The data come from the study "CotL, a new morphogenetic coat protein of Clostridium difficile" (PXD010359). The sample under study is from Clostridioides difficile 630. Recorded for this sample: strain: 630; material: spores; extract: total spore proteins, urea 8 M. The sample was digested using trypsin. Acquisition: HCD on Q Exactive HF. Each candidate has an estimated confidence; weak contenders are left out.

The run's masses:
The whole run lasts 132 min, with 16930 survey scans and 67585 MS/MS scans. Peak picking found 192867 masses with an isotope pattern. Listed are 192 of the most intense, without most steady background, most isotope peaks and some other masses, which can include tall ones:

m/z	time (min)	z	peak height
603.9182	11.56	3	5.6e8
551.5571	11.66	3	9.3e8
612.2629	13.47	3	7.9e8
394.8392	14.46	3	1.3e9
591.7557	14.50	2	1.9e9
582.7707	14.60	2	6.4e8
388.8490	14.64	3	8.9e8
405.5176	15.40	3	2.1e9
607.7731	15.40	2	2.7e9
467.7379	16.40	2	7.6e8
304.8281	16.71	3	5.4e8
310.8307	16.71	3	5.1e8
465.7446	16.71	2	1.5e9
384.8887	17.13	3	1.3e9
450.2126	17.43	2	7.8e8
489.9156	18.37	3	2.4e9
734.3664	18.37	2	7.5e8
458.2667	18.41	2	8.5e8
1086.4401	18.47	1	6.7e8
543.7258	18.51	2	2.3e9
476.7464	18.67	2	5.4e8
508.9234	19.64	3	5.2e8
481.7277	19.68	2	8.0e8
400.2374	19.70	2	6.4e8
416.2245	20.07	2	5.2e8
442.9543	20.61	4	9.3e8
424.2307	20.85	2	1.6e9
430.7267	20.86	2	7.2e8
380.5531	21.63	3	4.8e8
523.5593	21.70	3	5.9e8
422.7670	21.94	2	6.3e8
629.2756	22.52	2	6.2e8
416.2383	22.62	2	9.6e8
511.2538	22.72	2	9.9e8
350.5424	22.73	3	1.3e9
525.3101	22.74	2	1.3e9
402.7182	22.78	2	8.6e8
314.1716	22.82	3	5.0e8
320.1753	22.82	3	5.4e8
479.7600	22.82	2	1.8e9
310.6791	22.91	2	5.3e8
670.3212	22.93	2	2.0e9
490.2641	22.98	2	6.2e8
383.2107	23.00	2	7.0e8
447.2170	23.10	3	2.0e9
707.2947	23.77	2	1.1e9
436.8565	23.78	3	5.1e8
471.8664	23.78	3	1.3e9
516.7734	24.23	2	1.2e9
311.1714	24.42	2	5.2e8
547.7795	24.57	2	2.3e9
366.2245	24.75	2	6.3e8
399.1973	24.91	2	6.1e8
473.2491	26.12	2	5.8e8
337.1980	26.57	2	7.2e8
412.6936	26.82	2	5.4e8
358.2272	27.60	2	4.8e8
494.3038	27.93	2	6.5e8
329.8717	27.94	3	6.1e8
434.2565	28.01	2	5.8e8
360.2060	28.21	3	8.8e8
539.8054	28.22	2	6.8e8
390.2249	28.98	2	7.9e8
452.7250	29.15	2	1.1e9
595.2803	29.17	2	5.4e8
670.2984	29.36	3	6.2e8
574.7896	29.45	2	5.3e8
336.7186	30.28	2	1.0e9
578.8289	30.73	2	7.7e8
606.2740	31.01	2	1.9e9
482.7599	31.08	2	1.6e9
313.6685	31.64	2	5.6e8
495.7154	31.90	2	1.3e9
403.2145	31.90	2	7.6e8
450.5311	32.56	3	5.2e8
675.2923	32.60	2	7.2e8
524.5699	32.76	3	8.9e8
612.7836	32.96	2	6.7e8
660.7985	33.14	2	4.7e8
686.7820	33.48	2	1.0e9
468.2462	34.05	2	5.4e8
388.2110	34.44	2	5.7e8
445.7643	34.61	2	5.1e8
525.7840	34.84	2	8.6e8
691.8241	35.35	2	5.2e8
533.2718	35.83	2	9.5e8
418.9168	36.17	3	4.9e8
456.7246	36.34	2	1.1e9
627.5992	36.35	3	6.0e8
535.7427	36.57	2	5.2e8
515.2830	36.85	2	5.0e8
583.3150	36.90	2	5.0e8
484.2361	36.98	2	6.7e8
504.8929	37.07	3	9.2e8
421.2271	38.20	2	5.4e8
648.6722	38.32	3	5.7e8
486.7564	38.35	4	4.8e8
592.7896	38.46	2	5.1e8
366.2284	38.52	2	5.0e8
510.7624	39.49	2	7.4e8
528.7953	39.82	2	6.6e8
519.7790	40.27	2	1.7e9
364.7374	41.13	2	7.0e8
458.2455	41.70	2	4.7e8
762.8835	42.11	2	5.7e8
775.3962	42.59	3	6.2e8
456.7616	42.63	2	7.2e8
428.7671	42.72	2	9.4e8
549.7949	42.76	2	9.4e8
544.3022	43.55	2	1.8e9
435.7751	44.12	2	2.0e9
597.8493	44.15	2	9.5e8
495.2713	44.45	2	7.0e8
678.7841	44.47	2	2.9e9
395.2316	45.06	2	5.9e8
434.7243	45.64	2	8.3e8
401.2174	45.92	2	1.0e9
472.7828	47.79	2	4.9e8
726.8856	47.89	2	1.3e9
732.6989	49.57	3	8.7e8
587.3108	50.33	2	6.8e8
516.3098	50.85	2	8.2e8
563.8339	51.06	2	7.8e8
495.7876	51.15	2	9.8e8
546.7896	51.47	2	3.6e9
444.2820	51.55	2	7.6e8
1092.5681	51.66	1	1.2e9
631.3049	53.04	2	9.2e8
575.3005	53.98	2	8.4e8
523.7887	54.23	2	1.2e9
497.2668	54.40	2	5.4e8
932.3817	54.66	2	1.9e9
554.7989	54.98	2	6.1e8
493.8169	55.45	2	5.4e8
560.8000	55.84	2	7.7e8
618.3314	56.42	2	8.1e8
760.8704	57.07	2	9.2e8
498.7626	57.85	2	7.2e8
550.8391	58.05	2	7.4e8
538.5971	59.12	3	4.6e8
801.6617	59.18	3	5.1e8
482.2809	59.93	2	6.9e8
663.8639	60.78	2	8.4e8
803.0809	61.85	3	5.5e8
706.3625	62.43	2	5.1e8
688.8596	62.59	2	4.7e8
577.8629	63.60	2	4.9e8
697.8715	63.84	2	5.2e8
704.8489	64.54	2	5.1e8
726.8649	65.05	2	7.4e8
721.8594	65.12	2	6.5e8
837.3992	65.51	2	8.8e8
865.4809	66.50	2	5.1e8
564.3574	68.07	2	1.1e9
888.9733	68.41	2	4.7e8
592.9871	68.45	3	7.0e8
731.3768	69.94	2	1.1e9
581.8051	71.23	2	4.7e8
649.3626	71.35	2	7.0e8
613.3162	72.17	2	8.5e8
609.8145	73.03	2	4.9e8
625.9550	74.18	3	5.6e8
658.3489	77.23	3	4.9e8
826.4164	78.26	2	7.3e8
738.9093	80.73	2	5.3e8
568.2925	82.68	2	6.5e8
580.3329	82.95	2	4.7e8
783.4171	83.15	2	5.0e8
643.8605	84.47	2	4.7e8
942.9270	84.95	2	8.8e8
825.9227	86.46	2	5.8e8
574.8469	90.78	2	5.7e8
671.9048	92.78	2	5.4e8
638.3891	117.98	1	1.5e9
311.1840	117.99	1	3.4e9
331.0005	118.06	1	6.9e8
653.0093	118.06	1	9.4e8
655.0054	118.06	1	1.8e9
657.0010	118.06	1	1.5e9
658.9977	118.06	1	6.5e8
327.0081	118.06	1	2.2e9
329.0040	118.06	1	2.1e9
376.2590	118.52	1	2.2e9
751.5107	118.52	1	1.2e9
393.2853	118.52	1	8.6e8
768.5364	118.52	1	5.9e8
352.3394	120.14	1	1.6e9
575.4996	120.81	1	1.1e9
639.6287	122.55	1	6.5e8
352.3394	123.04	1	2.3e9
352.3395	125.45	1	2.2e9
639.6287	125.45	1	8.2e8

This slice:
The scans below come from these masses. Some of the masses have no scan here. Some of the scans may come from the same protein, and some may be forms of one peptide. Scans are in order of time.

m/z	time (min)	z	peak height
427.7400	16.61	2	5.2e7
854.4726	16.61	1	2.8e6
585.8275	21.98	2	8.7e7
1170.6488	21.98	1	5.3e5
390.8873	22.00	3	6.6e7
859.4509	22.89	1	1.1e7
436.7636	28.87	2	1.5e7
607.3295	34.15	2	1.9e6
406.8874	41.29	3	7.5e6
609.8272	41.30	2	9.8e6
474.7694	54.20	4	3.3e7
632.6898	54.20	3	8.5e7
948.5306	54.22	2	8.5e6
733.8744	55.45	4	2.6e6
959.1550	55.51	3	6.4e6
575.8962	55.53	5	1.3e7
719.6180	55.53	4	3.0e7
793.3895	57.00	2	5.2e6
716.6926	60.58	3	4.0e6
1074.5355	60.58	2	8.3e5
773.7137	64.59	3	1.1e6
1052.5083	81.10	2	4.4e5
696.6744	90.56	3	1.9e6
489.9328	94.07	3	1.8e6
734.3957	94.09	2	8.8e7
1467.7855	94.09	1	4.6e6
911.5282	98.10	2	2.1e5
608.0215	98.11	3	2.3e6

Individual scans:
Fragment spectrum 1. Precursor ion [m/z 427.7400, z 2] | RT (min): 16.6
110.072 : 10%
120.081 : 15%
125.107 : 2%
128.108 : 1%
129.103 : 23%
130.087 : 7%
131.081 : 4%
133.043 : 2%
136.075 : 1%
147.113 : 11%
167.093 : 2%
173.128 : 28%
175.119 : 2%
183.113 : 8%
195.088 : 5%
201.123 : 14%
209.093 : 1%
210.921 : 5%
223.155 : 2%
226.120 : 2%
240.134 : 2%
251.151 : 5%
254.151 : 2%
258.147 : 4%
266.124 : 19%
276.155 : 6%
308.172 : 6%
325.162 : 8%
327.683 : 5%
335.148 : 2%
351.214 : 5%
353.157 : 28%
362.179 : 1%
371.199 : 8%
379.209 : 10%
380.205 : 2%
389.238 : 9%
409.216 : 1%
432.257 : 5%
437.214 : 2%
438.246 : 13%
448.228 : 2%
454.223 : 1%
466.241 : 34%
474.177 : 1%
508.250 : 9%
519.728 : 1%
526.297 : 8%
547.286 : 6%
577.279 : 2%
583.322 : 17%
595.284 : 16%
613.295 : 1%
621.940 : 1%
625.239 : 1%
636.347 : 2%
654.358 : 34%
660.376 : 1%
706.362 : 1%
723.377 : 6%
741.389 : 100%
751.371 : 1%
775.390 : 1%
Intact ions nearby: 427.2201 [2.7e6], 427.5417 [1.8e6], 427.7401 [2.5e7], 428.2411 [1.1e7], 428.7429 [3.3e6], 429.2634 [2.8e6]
Ion assignments: y_1+ +K (147.113) | y_2+ +E (276.155) | y_3+ +I (389.238) | y_4+ +H (526.297) | y_5+ +G (583.322) | y_6+ +A (654.358) | y_6++ (327.683) | y_7+ +S (741.389) | y_7++ (371.199) | b_2+ +IS (201.123) | b_5+ +AGH (466.241) | y_1-H2O+ (129.103) | y_1-NH3+ (130.087) | y_2-H2O+ (258.147) | y_6-H2O+ (636.347) | y_7-H2O+ (723.377) | b_2-H2O+ (183.113) | b_3-H2O+ (254.151) | b_5-H2O+ (448.228) | a_2+ (173.128) | a_5+ (438.246) | internal GH-CO (167.093) | internal GH (195.088) | internal HI-CO (223.155) | internal HI (251.151) | internal AGH (266.124) | internal GHI (308.172) | internal SAGH (353.157) | internal AGHI (379.209) | internal GHIE (437.214) | Imm-H (110.072)
Proposed sequence: ISAGHIEK
How sure: very high

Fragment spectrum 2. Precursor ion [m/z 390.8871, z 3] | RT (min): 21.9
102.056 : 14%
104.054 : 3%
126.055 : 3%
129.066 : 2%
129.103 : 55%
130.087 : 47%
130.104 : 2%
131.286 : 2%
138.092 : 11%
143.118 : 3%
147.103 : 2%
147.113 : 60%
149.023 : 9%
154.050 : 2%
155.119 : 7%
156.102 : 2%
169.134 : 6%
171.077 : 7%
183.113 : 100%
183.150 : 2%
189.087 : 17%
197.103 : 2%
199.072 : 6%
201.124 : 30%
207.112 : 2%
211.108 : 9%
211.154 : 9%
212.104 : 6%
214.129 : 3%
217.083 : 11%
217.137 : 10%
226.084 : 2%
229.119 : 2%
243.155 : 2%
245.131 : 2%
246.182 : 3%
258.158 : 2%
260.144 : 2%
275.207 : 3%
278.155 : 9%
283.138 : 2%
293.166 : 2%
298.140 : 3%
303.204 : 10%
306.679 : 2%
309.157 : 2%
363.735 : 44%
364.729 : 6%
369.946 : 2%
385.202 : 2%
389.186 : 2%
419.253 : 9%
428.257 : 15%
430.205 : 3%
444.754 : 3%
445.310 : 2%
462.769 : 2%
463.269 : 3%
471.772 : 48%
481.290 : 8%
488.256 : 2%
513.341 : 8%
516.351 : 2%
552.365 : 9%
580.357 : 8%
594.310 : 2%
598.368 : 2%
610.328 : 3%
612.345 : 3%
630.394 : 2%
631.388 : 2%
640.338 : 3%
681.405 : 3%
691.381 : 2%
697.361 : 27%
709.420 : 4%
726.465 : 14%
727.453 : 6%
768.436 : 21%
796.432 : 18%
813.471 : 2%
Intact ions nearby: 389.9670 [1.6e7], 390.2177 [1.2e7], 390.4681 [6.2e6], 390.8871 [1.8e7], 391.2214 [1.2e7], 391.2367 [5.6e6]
Ion assignments: y_1+ +K (147.113) | y_2+ +V (246.182) | y_3+ +G (303.204) | y_5+ +PI (513.341) | y_7+ +GR (726.465) | y_7++ (363.735) | y_8++ +E (428.257) | y_9++ +S (471.772) | b_2+ +EV (229.119) | y_1-H2O+ (129.103) | y_1-NH3+ (130.087) | y_8-H2O++ (419.253) | y_9-H2O++ (462.769) | b_2-H2O+ (211.108) | b_3-H2O+ (298.140) | a_1+ (102.056) | a_2+ (201.124) | internal SE-CO (189.087) | internal SE-H2O (199.072) | internal GR (214.129) | internal SE (217.083) | internal SEGR (430.205) | y_1-H2O+ M+1 (130.104)
Proposed sequence: EVSEGRPIGVK
How sure: very high
Probable second peptide in the scan: MKEVVENPNAAVKK (4+, m/z 389.97): b_2+ (260.144) | y_2+ (275.207) | b_3+ (389.186) | b_4+ (488.256) | y_5+ (516.351) | y_6+ (630.394) | y_7+ (727.453)

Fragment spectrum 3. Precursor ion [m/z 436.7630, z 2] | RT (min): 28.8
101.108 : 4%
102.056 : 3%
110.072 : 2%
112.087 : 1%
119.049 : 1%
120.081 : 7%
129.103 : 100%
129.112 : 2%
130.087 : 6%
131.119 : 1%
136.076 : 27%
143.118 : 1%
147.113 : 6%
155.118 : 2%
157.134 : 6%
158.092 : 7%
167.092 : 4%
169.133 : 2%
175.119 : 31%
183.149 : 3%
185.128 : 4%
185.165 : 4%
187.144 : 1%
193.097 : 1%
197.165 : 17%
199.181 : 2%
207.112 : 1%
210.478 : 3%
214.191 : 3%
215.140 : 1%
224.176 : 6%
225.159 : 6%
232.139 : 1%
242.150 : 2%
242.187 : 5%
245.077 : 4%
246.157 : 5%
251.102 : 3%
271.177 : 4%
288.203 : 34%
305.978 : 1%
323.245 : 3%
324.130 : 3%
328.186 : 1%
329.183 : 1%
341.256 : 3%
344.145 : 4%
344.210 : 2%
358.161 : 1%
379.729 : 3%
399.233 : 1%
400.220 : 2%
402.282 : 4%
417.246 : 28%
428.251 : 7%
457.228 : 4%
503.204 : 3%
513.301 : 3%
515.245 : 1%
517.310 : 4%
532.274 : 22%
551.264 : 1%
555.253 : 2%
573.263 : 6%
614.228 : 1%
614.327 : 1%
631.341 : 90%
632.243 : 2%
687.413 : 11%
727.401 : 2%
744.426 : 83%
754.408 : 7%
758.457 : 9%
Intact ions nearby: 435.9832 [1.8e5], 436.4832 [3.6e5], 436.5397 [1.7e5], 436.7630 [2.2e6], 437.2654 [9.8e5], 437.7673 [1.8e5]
Ion assignments: y_1+ +R (175.119) | y_2+ +L (288.203) | y_3+ +E (417.246) | y_4+ +D (532.274) | y_5+ +V (631.341) | y_6+ +L (744.426) | b_2+ +KL (242.187) | b_3+ +V (341.256) | y_1-NH3+ (158.092) | y_2-NH3+ (271.177) | y_3-H2O+ (399.233) | y_3-NH3+ (400.220) | y_4-NH3+ (515.245) | y_6-NH3+ (727.401) | b_2-H2O+ (224.176) | b_2-NH3+ (225.159) | b_3-H2O+ (323.245) | a_1+ (101.108) | a_2+ (214.191) | p-NH3++ (428.251) | internal DE (245.077) | internal LVD (328.186) | internal VDE (344.145) | internal DEL (358.161) | internal LVDE (457.228) | Imm-E (102.056) | Imm-R-NH3 (112.087) | Imm-R (129.112)
Proposed sequence: KLVDELR
How sure: very high

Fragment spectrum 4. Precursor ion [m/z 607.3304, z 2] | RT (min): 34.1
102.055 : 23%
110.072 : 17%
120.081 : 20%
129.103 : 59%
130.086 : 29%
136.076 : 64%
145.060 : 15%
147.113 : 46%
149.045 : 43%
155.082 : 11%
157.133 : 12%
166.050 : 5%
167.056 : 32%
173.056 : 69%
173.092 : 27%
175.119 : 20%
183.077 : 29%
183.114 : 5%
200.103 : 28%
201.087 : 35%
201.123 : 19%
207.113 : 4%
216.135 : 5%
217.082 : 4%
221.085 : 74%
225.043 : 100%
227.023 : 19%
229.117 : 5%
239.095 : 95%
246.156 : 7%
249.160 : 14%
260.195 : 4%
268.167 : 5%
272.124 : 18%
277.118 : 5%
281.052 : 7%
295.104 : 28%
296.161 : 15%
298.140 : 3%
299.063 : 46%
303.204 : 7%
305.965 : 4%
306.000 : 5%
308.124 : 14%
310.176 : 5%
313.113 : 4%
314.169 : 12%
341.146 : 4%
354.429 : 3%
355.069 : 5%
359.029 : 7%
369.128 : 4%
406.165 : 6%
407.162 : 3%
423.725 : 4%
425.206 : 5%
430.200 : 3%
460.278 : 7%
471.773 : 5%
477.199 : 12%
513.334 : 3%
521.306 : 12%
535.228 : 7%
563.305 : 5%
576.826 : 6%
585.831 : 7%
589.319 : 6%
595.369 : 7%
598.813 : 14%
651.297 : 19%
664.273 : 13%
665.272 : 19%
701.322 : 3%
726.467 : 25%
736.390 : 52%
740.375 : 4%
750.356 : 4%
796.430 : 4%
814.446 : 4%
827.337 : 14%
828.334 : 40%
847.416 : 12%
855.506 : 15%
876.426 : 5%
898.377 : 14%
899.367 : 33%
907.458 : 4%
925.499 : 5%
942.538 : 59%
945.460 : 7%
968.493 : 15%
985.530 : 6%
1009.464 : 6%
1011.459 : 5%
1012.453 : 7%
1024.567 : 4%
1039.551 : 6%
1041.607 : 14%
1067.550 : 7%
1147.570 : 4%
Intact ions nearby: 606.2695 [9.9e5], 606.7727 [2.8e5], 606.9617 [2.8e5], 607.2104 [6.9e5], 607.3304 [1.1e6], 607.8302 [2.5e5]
Relative to scan 2, this peptide measures about 43.01 Da heavier. Shared peaks include that scan's y_1+, y_3+, y_7+ and y_9++. Moved by the same mass: scan 2's b_2+ to 272.124.
Ion assignments: y_1+ +K (147.113) | y_3+ +GV (303.204) | y_7+ (726.467) | y_8+ +E (855.506) | y_9+ +S (942.538) | y_9++ (471.773) | y_10+ +V (1041.607) | y_10++ (521.306) | b_1+ +[Carbamyl]-E (173.056) | b_2+ +V (272.124) | b_6+ (701.322) | b_10+ (1067.550) | y_1-H2O+ (129.103) | y_1-NH3+ (130.086) | b_3-H2O+ (341.146) | a_1+ (145.060) | a_10+ (1039.551) | p-NH3++ (598.813) | internal PIG (268.167) | Imm-E (102.055)
Proposed sequence: [Carbamyl]-EVSEGRPIGVK
How sure: high

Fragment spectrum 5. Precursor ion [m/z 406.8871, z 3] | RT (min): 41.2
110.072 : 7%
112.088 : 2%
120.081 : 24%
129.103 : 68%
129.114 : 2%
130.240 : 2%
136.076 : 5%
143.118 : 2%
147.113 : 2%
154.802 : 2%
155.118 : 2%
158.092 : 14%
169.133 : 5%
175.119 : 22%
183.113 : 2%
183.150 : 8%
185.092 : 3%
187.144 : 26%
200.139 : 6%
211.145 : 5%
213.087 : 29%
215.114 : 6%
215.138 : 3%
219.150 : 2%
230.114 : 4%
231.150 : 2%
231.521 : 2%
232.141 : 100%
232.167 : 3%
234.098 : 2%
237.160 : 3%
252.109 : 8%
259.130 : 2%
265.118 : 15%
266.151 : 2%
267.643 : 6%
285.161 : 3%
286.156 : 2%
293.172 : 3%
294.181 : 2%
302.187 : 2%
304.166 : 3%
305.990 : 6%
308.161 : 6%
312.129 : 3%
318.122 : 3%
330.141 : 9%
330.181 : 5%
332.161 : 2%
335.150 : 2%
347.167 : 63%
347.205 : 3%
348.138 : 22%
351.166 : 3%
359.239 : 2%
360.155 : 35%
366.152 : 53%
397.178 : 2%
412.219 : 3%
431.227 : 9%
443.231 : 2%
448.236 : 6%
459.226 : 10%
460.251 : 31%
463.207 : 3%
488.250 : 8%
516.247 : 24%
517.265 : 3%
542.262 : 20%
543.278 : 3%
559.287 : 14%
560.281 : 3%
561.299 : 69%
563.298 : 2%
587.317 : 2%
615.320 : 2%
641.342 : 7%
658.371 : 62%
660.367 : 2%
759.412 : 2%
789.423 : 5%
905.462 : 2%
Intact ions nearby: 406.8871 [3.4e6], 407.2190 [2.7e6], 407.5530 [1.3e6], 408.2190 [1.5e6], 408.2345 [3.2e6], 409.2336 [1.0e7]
Ion assignments: y_1+ +R (175.119) | y_2+ +G (232.141) | y_3+ +D (347.167) | y_4+ +I (460.251) | y_5+ +T (561.299) | y_6+ +V (660.367) | y_8+++ +DF (308.161) | b_2+ +AK (200.139) | b_4+ +PD (412.219) | b_5+ +F (559.287) | y_1-NH3+ (158.092) | y_2-NH3+ (215.114) | y_3-NH3+ (330.141) | y_7-H2O+ (789.423) | b_2-NH3+ (183.113) | b_5-NH3+ (542.262) | internal PD-CO (185.092) | internal TI-CO (187.144) | internal PD (213.087) | internal TI (215.138) | internal PDF (360.155) | internal PDFV (459.226) | internal KPDF (488.250) | Imm-R-NH3 (112.088) | Imm-F (120.081) | Imm-R (129.114)
Proposed sequence: AKPDFVTIDGR
How sure: very high

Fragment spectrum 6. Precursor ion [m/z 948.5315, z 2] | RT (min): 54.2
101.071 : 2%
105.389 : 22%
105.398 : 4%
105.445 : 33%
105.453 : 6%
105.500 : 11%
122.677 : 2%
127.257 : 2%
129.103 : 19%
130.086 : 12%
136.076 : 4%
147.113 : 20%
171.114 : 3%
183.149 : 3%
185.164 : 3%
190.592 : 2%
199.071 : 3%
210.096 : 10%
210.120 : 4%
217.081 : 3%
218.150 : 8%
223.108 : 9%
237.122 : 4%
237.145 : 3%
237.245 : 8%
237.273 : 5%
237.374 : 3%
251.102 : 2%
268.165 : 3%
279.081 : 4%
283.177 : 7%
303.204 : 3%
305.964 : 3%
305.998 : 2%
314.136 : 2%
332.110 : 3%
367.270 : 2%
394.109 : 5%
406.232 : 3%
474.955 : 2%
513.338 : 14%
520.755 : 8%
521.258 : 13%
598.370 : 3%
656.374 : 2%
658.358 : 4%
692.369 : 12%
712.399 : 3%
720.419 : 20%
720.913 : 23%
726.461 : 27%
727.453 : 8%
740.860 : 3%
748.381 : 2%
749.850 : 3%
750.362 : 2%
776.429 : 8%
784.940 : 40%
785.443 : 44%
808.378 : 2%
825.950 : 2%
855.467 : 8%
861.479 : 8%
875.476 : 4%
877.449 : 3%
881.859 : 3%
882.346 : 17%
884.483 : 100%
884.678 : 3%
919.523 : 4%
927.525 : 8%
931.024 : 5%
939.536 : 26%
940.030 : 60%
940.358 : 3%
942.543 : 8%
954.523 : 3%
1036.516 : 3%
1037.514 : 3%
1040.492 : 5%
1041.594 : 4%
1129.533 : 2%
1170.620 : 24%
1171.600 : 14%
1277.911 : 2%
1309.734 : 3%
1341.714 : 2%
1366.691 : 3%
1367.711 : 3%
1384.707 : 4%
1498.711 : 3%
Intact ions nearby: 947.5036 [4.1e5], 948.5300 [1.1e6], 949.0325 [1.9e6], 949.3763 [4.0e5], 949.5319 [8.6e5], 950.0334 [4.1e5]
Against scan 2, the neutral mass is about 725.41 Da heavier. Shared peaks include that scan's y_1+, y_3+, y_5+ and y_7+. Shifted by that mass: that scan's b_2+ to 954.523 (b_8+ here).
Ion assignments: y_1+ +K (147.113) | y_3+ +GV (303.204) | y_5+ +PI (513.338) | y_7+ +GR (726.461) | y_9+ +SE (942.543) | y_10+ +V (1041.594) | y_13++ +LRE (720.419) | y_14++ +E (784.940) | b_7+ (855.467) | b_8+ +V (954.523) | b_10+ +SE (1170.620) | b_12++ +GR (692.369) | b_15++ +PIG (825.950) | b_16++ +V (875.476) | y_1-H2O+ (129.103) | y_1-NH3+ (130.086) | y_12-NH3+ (1309.734) | y_14-NH3++ (776.429) | b_12-NH3+ (1366.691) | a_2+ (185.164) | p-H2O++ (939.536) | p-NH3++ (940.030) | internal PIG (268.165) | y_14++ M+1 (785.443)
Proposed sequence: LVDELREVSEGRPIGVK
How sure: very high

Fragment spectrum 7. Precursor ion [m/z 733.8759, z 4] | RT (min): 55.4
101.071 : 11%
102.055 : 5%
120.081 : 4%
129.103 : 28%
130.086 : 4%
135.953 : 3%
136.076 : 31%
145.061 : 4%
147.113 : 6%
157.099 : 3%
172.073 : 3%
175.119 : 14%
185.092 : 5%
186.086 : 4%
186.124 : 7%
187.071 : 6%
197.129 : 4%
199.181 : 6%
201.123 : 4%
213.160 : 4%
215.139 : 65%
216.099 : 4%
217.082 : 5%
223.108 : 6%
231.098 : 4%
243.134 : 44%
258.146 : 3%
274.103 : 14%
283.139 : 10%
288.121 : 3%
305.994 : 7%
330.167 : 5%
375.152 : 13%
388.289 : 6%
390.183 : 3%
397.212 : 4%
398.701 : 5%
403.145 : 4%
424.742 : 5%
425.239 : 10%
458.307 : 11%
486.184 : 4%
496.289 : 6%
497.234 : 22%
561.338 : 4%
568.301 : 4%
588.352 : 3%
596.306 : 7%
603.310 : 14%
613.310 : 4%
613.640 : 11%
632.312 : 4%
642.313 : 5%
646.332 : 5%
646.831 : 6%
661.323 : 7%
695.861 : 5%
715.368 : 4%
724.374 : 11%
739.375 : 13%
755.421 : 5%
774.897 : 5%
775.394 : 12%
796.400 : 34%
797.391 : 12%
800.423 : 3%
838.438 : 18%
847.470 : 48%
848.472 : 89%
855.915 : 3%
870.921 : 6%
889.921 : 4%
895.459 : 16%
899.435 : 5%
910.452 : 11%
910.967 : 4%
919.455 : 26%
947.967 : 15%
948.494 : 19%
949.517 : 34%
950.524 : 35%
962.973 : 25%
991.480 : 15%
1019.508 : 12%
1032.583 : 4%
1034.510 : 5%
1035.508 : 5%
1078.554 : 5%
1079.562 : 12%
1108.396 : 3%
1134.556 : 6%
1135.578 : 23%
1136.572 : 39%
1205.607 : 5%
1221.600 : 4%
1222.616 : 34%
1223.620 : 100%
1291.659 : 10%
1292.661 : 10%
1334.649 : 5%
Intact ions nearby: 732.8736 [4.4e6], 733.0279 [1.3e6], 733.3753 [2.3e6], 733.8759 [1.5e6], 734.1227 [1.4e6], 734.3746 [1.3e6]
Ion assignments: y_1+ +K (147.113) | y_3+ +LK (388.289) | y_14++ (870.921) | y_15++ +P (919.455) | y_15+++ (613.310) | y_16++ +S (962.973) | y_16+++ (642.313) | y_17++ +I (1019.508) | b_3+ +NK[Carbamidomethyl]P (397.212) | b_4+ +V (496.289) | b_7+ +GQD (796.400) | b_7++ (398.701) | b_8+ +V (895.459) | y_1-H2O+ (129.103) | y_1-NH3+ (130.086) | y_15-H2O++ (910.452) | b_2-NH3+ (283.139) | b_7-NH3++ (390.183) | b_10-NH3+ (1078.554) | b_18-H2O++ (1034.510) | Imm-Q (101.071) | Imm-E (102.055) | Imm-F (120.081)
Proposed sequence: NK[Carbamidomethyl]PVGQDVISPSC[Carbamidomethyl]FEEIQSKEDLKK
How sure: very low
Other possibilities: [Carbamidomethyl]-NKPVGQDVISPSC[Carbamidomethyl]FEEIQSKEDLKK (very low)
Localization is not certain.

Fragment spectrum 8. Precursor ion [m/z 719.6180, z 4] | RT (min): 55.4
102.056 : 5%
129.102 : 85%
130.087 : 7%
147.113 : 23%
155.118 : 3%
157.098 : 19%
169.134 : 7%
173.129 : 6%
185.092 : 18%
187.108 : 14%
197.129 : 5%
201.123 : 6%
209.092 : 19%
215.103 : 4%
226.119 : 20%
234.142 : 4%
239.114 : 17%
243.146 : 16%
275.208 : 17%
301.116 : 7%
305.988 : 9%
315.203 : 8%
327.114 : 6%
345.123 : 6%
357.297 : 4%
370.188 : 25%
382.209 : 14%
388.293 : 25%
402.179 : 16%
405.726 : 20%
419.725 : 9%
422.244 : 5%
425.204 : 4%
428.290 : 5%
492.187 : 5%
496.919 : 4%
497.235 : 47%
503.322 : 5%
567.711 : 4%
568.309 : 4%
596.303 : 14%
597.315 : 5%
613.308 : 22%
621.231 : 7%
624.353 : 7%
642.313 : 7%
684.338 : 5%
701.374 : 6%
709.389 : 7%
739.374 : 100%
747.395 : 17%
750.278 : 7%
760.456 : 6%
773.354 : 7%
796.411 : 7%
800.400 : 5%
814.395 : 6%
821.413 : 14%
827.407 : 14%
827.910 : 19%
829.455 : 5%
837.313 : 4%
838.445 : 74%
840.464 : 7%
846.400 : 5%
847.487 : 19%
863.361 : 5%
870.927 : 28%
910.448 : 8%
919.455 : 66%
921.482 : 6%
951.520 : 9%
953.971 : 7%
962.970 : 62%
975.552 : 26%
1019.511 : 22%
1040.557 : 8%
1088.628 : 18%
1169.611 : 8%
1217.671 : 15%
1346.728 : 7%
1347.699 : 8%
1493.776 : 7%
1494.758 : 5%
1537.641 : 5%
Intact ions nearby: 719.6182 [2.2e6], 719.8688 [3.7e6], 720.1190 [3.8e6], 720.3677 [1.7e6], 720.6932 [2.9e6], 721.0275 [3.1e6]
Ion assignments: y_1+ +K (147.113) | y_2+ +K (275.208) | y_3+ +L (388.293) | y_4+ +D (503.322) | y_6+ +KE (760.456) | y_7+ +S (847.487) | y_8+ +Q (975.552) | y_9+ +I (1088.628) | y_10+ +E (1217.671) | y_11+ +E (1346.728) | y_12+ +F (1493.776) | y_12++ (747.395) | y_13++ +C[Carbamidomethyl] (827.407) | y_14++ +S (870.927) | y_15++ +P (919.455) | y_15+++ (613.308) | y_16++ +S (962.970) | y_16+++ (642.313) | y_17++ +I (1019.511) | b_2+ +NK (243.146) | b_6+ (624.353) | b_7+ +D (739.374) | b_7++ (370.188) | b_8+ +V (838.445) | b_8++ (419.725) | b_9+ +I (951.520) | b_11++ +SP (568.309) | b_24+++ (910.448) | y_1-H2O+ (129.102) | y_1-NH3+ (130.087) | y_16-H2O++ (953.971) | b_2-NH3+ (226.119) | b_4-NH3+ (422.244) | b_8-NH3+ (821.413) | internal VG (157.098) | internal PV-CO (169.134) | internal IS-CO (173.129) | internal SP (185.092) | internal DV-CO (187.108) | internal PV (197.129) | internal IS (201.123) | internal DV (215.103) | internal GQD (301.116) | internal PSC[Carbamidomethyl]-H2O (327.114) | internal PSC[Carbamidomethyl] (345.123) | internal PVGQ (382.209) | internal PVGQD (497.235) | internal PVGQDV (596.303) | internal PSC[Carbamidomethyl]FE (621.231) | internal PSC[Carbamidomethyl]FEE (750.278) | Imm-E (102.056) | y_13++ M+1 (827.910)
Proposed sequence: NKPVGQDVISPSC[Carbamidomethyl]FEEIQSKEDLKK
How sure: very high

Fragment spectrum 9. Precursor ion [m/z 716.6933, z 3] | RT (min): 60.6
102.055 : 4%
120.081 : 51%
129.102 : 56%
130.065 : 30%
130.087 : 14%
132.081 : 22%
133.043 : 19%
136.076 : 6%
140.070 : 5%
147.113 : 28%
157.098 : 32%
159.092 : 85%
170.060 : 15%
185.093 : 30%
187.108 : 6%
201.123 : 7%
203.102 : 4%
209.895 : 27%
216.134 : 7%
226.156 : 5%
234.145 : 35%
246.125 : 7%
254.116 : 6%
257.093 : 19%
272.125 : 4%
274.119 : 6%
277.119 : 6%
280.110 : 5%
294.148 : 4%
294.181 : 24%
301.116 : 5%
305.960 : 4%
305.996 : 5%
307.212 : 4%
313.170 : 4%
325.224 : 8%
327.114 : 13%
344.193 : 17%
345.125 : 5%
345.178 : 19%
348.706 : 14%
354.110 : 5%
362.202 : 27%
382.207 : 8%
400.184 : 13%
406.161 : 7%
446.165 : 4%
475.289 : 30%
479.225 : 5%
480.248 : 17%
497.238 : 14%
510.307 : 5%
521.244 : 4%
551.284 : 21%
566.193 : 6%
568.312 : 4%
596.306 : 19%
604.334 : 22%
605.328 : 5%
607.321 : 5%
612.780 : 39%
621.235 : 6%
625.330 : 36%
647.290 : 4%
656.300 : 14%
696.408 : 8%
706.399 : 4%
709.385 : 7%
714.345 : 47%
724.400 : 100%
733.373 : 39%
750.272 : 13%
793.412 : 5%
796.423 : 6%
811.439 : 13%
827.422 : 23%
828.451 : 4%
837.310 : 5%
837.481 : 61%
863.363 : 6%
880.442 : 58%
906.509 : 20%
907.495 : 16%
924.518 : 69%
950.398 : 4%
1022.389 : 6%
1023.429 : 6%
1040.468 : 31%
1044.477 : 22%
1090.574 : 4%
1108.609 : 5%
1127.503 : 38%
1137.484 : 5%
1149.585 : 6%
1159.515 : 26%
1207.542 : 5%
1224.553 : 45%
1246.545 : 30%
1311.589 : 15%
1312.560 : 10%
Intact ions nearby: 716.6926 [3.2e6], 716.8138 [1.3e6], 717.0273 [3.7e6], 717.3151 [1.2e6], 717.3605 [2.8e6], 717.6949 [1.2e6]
Ion assignments: y_1+ +K (147.113) | y_2+ +S (234.145) | y_3+ +Q (362.202) | y_4+ +I (475.289) | y_5+ +E (604.334) | y_6+ +E (733.373) | y_7+ +F (880.442) | y_8+ +C[Carbamidomethyl] (1040.468) | y_9+ +S (1127.503) | y_10+ +P (1224.553) | y_10++ (612.780) | y_11+ +S (1311.589) | y_11++ (656.300) | b_2+ +KP (226.156) | b_3+ +V (325.224) | b_5+ +GQ (510.307) | b_6+ +D (625.330) | b_6++ (313.170) | b_7+ +V (724.400) | b_8+ +I (837.481) | b_9+ +S (924.518) | b_11+ +PS (1108.609) | y_1-H2O+ (129.102) | y_1-NH3+ (130.087) | y_2-H2O+ (216.134) | y_3-H2O+ (344.193) | y_3-NH3+ (345.178) | y_10-NH3+ (1207.542) | y_11-H2O++ (647.290) | b_3-H2O+ (307.212) | b_6-H2O+ (607.321) | b_7-H2O+ (706.399) | b_9-H2O+ (906.509) | b_9-NH3+ (907.495) | b_11-H2O+ (1090.574) | a_7+ (696.408) | internal VG (157.098) | internal SP (185.093) | internal IS (201.123) | internal SPS-H2O (254.116) | internal SPS (272.125) | internal FE (277.119) | internal GQD (301.116) | internal PSC[Carbamidomethyl]-H2O (327.114) | internal PSC[Carbamidomethyl] (345.125) | internal PVGQ (382.207) | internal VGQD (400.184) | internal FEE (406.161) | internal PVGQD (497.238) | internal C[Carbamidomethyl]FEE (566.193) | internal PVGQDV (596.306) | internal PSC[Carbamidomethyl]FE (621.235) | internal PSC[Carbamidomethyl]FEE (750.272) | Imm-E (102.055) | Imm-F (120.081) | Imm-C(cam) (133.043)
Proposed sequence: KPVGQDVISPSC[Carbamidomethyl]FEEIQSK
How sure: very high

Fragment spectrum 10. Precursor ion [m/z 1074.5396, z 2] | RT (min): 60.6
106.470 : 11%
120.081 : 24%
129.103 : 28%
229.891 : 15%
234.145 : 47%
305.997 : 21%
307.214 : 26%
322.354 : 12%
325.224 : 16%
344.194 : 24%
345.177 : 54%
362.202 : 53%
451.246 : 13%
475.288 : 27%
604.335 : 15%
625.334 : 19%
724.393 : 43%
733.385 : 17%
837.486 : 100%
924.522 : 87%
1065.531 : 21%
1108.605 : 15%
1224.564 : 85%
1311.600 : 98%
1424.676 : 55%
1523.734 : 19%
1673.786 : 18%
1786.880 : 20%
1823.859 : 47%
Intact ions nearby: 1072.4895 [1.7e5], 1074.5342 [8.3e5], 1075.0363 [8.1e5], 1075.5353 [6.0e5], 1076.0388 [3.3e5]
Same neutral mass as scan 9, in a different charge state and at about the same time. Recurring here: scan 9's b_11+, y_2+, y_3+, y_4+, y_5+, y_6+, y_10+ and y_11+.
Ion assignments: y_2+ +SK (234.145) | y_3+ +Q (362.202) | y_4+ +I (475.288) | y_5+ +E (604.335) | y_6+ +E (733.385) | y_10+ (1224.564) | y_11+ +S (1311.600) | y_12+ +I (1424.676) | y_13+ +V (1523.734) | y_16+ +GQD (1823.859) | b_3+ +KPV (325.224) | b_6+ +GQD (625.334) | b_7+ +V (724.393) | b_8+ +I (837.486) | b_9+ +S (924.522) | b_11+ +PS (1108.605) | b_15+ (1673.786) | b_16+ +I (1786.880) | y_1-H2O+ (129.103) | y_3-H2O+ (344.194) | y_3-NH3+ (345.177) | b_3-H2O+ (307.214) | p-H2O++ (1065.531) | Imm-F (120.081)
Proposed sequence: KPVGQDVISPSC[Carbamidomethyl]FEEIQSK
How sure: very high

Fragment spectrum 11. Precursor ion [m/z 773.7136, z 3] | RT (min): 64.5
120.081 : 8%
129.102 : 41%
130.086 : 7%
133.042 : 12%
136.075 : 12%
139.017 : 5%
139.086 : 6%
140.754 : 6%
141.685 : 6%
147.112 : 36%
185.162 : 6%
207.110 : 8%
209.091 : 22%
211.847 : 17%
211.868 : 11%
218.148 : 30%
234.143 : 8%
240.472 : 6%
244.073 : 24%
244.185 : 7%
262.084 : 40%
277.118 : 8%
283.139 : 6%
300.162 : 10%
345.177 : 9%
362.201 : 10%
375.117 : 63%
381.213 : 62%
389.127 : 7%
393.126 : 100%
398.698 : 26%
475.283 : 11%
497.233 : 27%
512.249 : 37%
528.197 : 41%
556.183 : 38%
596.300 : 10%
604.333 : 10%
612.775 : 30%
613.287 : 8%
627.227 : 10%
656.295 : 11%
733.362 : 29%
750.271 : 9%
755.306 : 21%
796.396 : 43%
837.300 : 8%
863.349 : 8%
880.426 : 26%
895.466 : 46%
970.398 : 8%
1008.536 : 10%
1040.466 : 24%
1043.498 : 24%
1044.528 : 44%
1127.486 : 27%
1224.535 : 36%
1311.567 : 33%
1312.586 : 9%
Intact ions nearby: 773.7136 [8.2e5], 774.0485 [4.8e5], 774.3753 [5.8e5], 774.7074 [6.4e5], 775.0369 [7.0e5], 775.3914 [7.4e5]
Compared with scan 10, the neutral mass is about 171.05 Da heavier. The peaks in common include that scan's y_2+, y_3+, y_4+ and y_5+. Shifted by that mass: that scan's b_6+ to 796.396 (b_7+ here), b_7+ to 895.466 (b_8+ here), b_8+ to 1008.536 (b_9+ here).
Ion assignments: y_1+ +K (147.112) | y_2+ +S (234.143) | y_3+ +Q (362.201) | y_4+ +I (475.283) | y_5+ +E (604.333) | y_6+ +E (733.362) | y_7+ +F (880.426) | y_8+ +C[Carbamidomethyl] (1040.466) | y_9+ +S (1127.486) | y_10+ +P (1224.535) | y_10++ (612.775) | y_11+ +S (1311.567) | y_11++ (656.295) | b_2+ +[Carbamidomethyl]-NK (300.162) | b_7+ (796.396) | b_7++ (398.698) | b_8+ +V (895.466) | b_9+ +I (1008.536) | b_18++ (1043.498) | y_1-H2O+ (129.102) | y_1-NH3+ (130.086) | y_3-NH3+ (345.177) | b_2-NH3+ (283.139) | internal PVGQD (497.233) | internal PVGQDV (596.300) | internal PSC[Carbamidomethyl]FEE (750.271) | Imm-F (120.081) | Imm-C(cam) (133.042)
Proposed sequence: [Carbamidomethyl]-NKPVGQDVISPSC[Carbamidomethyl]FEEIQSK
How sure: low
Other possibilities: NK[Carbamidomethyl]PVGQDVISPSC[Carbamidomethyl]FEEIQSK (very low)
Localization is not certain.

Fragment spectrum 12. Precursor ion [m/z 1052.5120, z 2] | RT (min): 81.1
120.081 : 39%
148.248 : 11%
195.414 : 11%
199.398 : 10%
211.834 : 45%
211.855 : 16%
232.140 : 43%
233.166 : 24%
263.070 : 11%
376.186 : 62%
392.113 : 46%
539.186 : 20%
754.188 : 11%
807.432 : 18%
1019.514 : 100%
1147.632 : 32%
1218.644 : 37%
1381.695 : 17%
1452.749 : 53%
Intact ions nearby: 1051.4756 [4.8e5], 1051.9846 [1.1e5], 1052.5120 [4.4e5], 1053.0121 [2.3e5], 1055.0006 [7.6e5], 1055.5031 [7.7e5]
Ion assignments: y_2+ +GR (232.140) | y_7+ (807.432) | y_9+ +PD (1019.514) | y_11+ +AK (1218.644) | y_12+ +Y (1381.695) | y_13+ +A (1452.749) | b_2+ +DM[Oxidation] (263.070) | b_3+ +E (392.113) | b_4+ +F (539.186) | Imm-F (120.081)
Proposed sequence: DM[Oxidation]EFIAYAKPDFVTIDGR
How sure: high

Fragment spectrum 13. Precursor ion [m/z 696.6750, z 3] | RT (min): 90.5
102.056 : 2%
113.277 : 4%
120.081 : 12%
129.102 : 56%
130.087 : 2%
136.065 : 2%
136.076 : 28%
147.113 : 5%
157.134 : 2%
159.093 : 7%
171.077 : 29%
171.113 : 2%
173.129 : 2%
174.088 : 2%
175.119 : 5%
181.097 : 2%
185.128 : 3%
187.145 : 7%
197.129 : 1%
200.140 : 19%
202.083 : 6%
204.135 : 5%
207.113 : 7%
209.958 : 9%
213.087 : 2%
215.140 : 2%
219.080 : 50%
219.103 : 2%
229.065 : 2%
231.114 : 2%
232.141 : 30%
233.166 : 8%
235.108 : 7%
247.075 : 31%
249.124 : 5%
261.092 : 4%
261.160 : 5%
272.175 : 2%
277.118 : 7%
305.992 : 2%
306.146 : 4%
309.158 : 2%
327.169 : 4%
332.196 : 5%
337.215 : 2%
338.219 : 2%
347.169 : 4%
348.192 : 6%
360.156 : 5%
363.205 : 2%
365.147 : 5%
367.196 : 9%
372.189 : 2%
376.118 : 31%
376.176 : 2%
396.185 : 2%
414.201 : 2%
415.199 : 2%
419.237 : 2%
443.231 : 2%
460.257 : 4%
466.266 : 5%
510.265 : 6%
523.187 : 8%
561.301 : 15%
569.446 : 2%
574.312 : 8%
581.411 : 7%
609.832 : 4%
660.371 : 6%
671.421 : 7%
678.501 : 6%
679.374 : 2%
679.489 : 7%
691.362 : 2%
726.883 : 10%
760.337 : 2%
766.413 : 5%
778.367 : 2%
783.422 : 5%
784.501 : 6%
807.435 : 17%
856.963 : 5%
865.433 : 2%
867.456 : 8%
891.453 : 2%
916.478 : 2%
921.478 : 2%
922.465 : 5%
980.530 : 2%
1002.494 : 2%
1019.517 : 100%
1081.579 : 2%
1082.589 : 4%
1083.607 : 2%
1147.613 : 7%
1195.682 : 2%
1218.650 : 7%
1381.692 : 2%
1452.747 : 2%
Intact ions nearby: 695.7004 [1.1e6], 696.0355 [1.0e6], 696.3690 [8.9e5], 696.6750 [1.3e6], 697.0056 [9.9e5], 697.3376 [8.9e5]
Against scan 12, this peptide measures about 16.01 Da lighter. Shared peaks include that scan's y_2+, y_7+, y_9+, y_11+ and y_13+. Moved by the same mass: that scan's b_4+ to 523.187.
Ion assignments: y_1+ +R (175.119) | y_2+ +G (232.141) | y_3+ +D (347.169) | y_3++ (174.088) | y_4+ +I (460.257) | y_5+ +T (561.301) | y_6+ +V (660.371) | y_7+ +F (807.435) | y_8+ +D (922.465) | y_9+ +P (1019.517) | y_9++ (510.265) | y_10+ +K (1147.613) | y_10++ (574.312) | y_11+ +A (1218.650) | y_11++ (609.832) | y_12++ +Y (691.362) | y_13+ +A (1452.747) | y_13++ (726.883) | y_14++ +I (783.422) | y_15++ +F (856.963) | y_16++ +E (921.478) | b_2+ +DM (247.075) | b_3+ +E (376.118) | b_4+ +F (523.187) | y_4-NH3+ (443.231) | y_9-NH3+ (1002.494) | b_2-H2O+ (229.065) | a_2+ (219.080) | internal IA-CO (157.134) | internal IA (185.128) | internal TI-CO (187.145) | internal TI-H2O (197.129) | internal AK (200.140) | internal AY-CO (207.113) | internal PD (213.087) | internal TI (215.140) | internal FI-CO (233.166) | internal AY (235.108) | internal EF-CO (249.124) | internal ME (261.092) | internal FI (261.160) | internal EF (277.118) | internal AYA (306.146) | internal FIA (332.196) | internal IAY (348.192) | internal PDF (360.156) | internal YAK (363.205) | Imm-E (102.056) | Imm-F (120.081) | Imm-Y (136.076)
Proposed sequence: DMEFIAYAKPDFVTIDGR
How sure: very high
Probable second peptide in the scan: NSYPTQSILTITSNVVYGK (3+, m/z 695.70): y_1+ (147.113) | b_2+ (202.083) | y_2+ (204.135) | b_3+ (365.147) | y_3+ (367.196) | y_4+ (466.266) | y_7+ (766.413) | y_8+ (867.456)

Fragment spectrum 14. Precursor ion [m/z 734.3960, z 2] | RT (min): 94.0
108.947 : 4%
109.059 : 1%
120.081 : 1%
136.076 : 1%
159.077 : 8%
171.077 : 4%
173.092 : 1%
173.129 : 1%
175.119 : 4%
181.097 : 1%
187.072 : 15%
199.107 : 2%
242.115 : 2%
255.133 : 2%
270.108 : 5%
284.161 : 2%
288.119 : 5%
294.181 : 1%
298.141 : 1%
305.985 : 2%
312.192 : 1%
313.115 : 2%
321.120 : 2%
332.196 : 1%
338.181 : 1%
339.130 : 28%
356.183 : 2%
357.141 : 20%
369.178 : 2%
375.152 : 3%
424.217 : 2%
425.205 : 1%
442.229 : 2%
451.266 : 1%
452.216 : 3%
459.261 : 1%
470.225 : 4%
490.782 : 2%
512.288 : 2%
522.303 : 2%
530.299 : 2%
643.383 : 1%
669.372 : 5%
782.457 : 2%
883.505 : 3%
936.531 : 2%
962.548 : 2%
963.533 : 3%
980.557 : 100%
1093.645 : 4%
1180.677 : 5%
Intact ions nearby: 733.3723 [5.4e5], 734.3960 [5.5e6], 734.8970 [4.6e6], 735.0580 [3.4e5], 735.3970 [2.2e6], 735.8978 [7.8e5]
Ion assignments: y_1+ +R (175.119) | y_2+ +Y (338.181) | y_3+ +L (451.266) | y_4+ +A (522.303) | y_5+ +F (669.372) | y_6+ +I (782.457) | y_7+ +T (883.505) | y_8+ +P (980.557) | y_8++ (490.782) | y_9+ +I (1093.645) | y_10+ +S (1180.677) | b_2+ +DA (187.072) | b_3+ +T (288.119) | b_4+ +S (375.152) | y_8-H2O+ (962.548) | y_8-NH3+ (963.533) | b_3-H2O+ (270.108) | b_4-H2O+ (357.141) | b_5-H2O+ (470.225) | a_2+ (159.077) | internal AT (173.092) | internal PT-H2O (181.097) | internal PT (199.107) | internal IPT-H2O (294.181) | internal IPT (312.192) | internal IFA (332.196) | internal PTIF (459.261) | internal PTIFA (530.299) | internal PTIFAL (643.383) | Imm-F (120.081) | Imm-Y (136.076)
Proposed sequence: DATSIPTIFALYR
How sure: very high

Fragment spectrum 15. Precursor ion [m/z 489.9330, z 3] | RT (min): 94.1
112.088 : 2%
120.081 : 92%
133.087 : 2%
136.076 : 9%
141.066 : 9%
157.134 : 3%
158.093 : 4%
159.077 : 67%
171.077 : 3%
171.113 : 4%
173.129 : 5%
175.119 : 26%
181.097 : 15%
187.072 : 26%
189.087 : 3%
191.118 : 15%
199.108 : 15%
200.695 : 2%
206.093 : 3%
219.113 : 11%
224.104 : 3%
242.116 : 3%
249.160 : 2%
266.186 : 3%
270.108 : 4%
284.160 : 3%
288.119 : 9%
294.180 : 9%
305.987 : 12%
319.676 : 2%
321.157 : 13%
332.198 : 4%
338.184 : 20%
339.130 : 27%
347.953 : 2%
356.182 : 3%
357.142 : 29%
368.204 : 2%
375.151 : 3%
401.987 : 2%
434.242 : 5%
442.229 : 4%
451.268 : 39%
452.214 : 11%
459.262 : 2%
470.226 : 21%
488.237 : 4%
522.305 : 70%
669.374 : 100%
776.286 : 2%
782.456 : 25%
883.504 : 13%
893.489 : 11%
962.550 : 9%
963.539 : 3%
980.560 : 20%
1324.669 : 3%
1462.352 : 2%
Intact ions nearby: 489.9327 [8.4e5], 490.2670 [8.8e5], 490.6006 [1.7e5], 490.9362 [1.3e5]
Same neutral mass as scan 14, at another charge and at about the same time. Shared peaks include scan 14's y_1+, y_2+, y_3+, y_4+, y_5+, y_6+, y_7+ and y_8+.
Ion assignments: y_1+ +R (175.119) | y_2+ +Y (338.184) | y_3+ +L (451.268) | y_4+ +A (522.305) | y_5+ +F (669.374) | y_6+ +I (782.456) | y_7+ +T (883.504) | y_8+ +P (980.560) | b_2+ +DA (187.072) | b_3+ +T (288.119) | b_4+ +S (375.151) | b_5+ +I (488.237) | y_1-NH3+ (158.093) | y_2-NH3+ (321.157) | y_3-NH3+ (434.242) | y_8-H2O+ (962.550) | y_8-NH3+ (963.539) | b_3-H2O+ (270.108) | b_4-H2O+ (357.142) | b_5-H2O+ (470.226) | a_2+ (159.077) | internal TS-H2O (171.077) | internal PT-CO (171.113) | internal PT-H2O (181.097) | internal TS (189.087) | internal FA-CO (191.118) | internal PT (199.108) | internal FA (219.113) | internal IFA (332.198) | internal PTIF (459.262) | Imm-R-NH3 (112.088) | Imm-F (120.081) | Imm-Y (136.076)
Proposed sequence: DATSIPTIFALYR
How sure: very high

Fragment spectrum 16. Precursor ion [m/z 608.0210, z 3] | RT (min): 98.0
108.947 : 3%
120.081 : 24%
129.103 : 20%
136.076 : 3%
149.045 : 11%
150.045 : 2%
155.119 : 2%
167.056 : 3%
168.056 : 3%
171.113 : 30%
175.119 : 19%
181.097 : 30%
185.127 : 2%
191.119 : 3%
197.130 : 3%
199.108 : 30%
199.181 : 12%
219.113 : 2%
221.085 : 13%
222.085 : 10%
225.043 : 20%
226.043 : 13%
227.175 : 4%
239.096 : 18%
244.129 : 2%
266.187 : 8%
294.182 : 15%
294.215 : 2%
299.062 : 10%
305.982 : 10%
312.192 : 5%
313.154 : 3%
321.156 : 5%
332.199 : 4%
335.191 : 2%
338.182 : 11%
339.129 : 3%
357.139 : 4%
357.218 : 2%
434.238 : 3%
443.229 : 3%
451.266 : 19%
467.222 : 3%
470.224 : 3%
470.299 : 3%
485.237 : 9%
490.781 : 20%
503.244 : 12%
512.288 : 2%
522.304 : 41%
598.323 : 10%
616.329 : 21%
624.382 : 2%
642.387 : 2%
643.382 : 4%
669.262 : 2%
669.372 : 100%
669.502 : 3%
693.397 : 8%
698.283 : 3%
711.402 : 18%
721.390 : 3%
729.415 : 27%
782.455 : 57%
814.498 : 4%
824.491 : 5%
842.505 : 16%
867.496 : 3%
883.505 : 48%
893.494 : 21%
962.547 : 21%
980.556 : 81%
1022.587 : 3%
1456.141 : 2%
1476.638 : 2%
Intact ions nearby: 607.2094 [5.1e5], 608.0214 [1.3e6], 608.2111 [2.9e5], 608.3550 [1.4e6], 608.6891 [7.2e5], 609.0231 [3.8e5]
Relative to scan 14, the neutral mass is about 354.26 Da heavier. Recurring here: scan 14's y_2+, y_3+, y_4+, y_5+, y_6+, y_7+, y_8+ and y_8++. Shifted by that mass: scan 14's b_3+ to 642.387 (b_6+ here), b_4+ to 729.415 (b_7+ here).
Ion assignments: y_1+ +R (175.119) | y_2+ +Y (338.182) | y_3+ +L (451.266) | y_4+ +A (522.304) | y_5+ +F (669.372) | y_5++ (335.191) | y_6+ +I (782.455) | y_7+ +T (883.505) | y_8+ +P (980.556) | y_8++ (490.781) | b_2+ +LL (227.175) | b_4+ +KD (470.299) | b_6+ +AT (642.387) | b_7+ +S (729.415) | b_8+ +I (842.505) | y_2-NH3+ (321.156) | y_3-NH3+ (434.238) | y_8-H2O+ (962.547) | b_7-H2O+ (711.402) | b_8-H2O+ (824.491) | b_10-H2O+ (1022.587) | b_10-NH3++ (512.288) | a_2+ (199.181) | a_8+ (814.498) | internal PT-CO (171.113) | internal PT-H2O (181.097) | internal AL (185.127) | internal FA-CO (191.119) | internal PT (199.108) | internal FA (219.113) | internal KD (244.129) | internal IPT-H2O (294.182) | internal IPT (312.192) | internal IFA (332.199) | internal PTIFAL (643.382) | Imm-F (120.081) | Imm-Y (136.076)
Proposed sequence: LLKDATSIPTIFALYR
How sure: very high

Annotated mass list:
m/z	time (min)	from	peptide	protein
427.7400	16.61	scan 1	ISAGHIEK	Oxidative stress glutamate synthase (Q18A21)
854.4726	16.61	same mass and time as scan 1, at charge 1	ISAGHIEK	Oxidative stress glutamate synthase (Q18A21)
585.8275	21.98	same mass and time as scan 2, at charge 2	EVSEGRPIGVK	Oxidative stress glutamate synthase (Q18A21)
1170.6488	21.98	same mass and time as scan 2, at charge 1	EVSEGRPIGVK	Oxidative stress glutamate synthase (Q18A21)
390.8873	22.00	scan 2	EVSEGRPIGVK	Oxidative stress glutamate synthase (Q18A21)
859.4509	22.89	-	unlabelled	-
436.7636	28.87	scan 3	KLVDELR	Oxidative stress glutamate synthase (Q18A21)
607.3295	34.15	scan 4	[Carbamyl]-EVSEGRPIGVK	Oxidative stress glutamate synthase (Q18A21)
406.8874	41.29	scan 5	AKPDFVTIDGR	Oxidative stress glutamate synthase (Q18A21)
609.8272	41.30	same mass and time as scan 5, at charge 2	AKPDFVTIDGR	Oxidative stress glutamate synthase (Q18A21)
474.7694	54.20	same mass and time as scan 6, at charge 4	LVDELREVSEGRPIGVK	Oxidative stress glutamate synthase (Q18A21)
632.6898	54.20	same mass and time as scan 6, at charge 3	LVDELREVSEGRPIGVK	Oxidative stress glutamate synthase (Q18A21)
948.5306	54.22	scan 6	LVDELREVSEGRPIGVK	Oxidative stress glutamate synthase (Q18A21)
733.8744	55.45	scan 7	NK[Carbamidomethyl]PVGQDVISPSC[Carbamidomethyl]FEEIQSKEDLKK (only a guess)	Oxidative stress glutamate synthase (Q18A21), if the peptide is right
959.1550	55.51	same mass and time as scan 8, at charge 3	NKPVGQDVISPSC[Carbamidomethyl]FEEIQSKEDLKK	Oxidative stress glutamate synthase (Q18A21)
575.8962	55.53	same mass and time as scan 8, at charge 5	NKPVGQDVISPSC[Carbamidomethyl]FEEIQSKEDLKK	Oxidative stress glutamate synthase (Q18A21)
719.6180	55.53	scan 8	NKPVGQDVISPSC[Carbamidomethyl]FEEIQSKEDLKK	Oxidative stress glutamate synthase (Q18A21)
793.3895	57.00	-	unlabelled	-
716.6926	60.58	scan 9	KPVGQDVISPSC[Carbamidomethyl]FEEIQSK	Oxidative stress glutamate synthase (Q18A21)
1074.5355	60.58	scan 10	KPVGQDVISPSC[Carbamidomethyl]FEEIQSK	Oxidative stress glutamate synthase (Q18A21)
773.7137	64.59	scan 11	[Carbamidomethyl]-NKPVGQDVISPSC[Carbamidomethyl]FEEIQSK (uncertain)	Oxidative stress glutamate synthase (Q18A21), if the peptide is right
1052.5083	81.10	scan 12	DM[Oxidation]EFIAYAKPDFVTIDGR	Oxidative stress glutamate synthase (Q18A21)
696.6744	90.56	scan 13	DMEFIAYAKPDFVTIDGR	Oxidative stress glutamate synthase (Q18A21)
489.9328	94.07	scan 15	DATSIPTIFALYR	Oxidative stress glutamate synthase (Q18A21)
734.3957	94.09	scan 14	DATSIPTIFALYR	Oxidative stress glutamate synthase (Q18A21)
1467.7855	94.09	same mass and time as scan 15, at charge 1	DATSIPTIFALYR	Oxidative stress glutamate synthase (Q18A21)
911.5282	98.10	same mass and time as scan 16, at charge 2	LLKDATSIPTIFALYR	Oxidative stress glutamate synthase (Q18A21)
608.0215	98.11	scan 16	LLKDATSIPTIFALYR	Oxidative stress glutamate synthase (Q18A21)

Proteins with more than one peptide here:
- Scans 1, 2, 3, 4, 5, 6, 8, 9, 10, 12, 13, 14, 15 and 16: 10 peptides of Oxidative stress glutamate synthase (CD630_08280, Q18A21). These scans cover residues 257-324 and 334-349 of its 480 residues. Scans 7 and 11 may belong here too.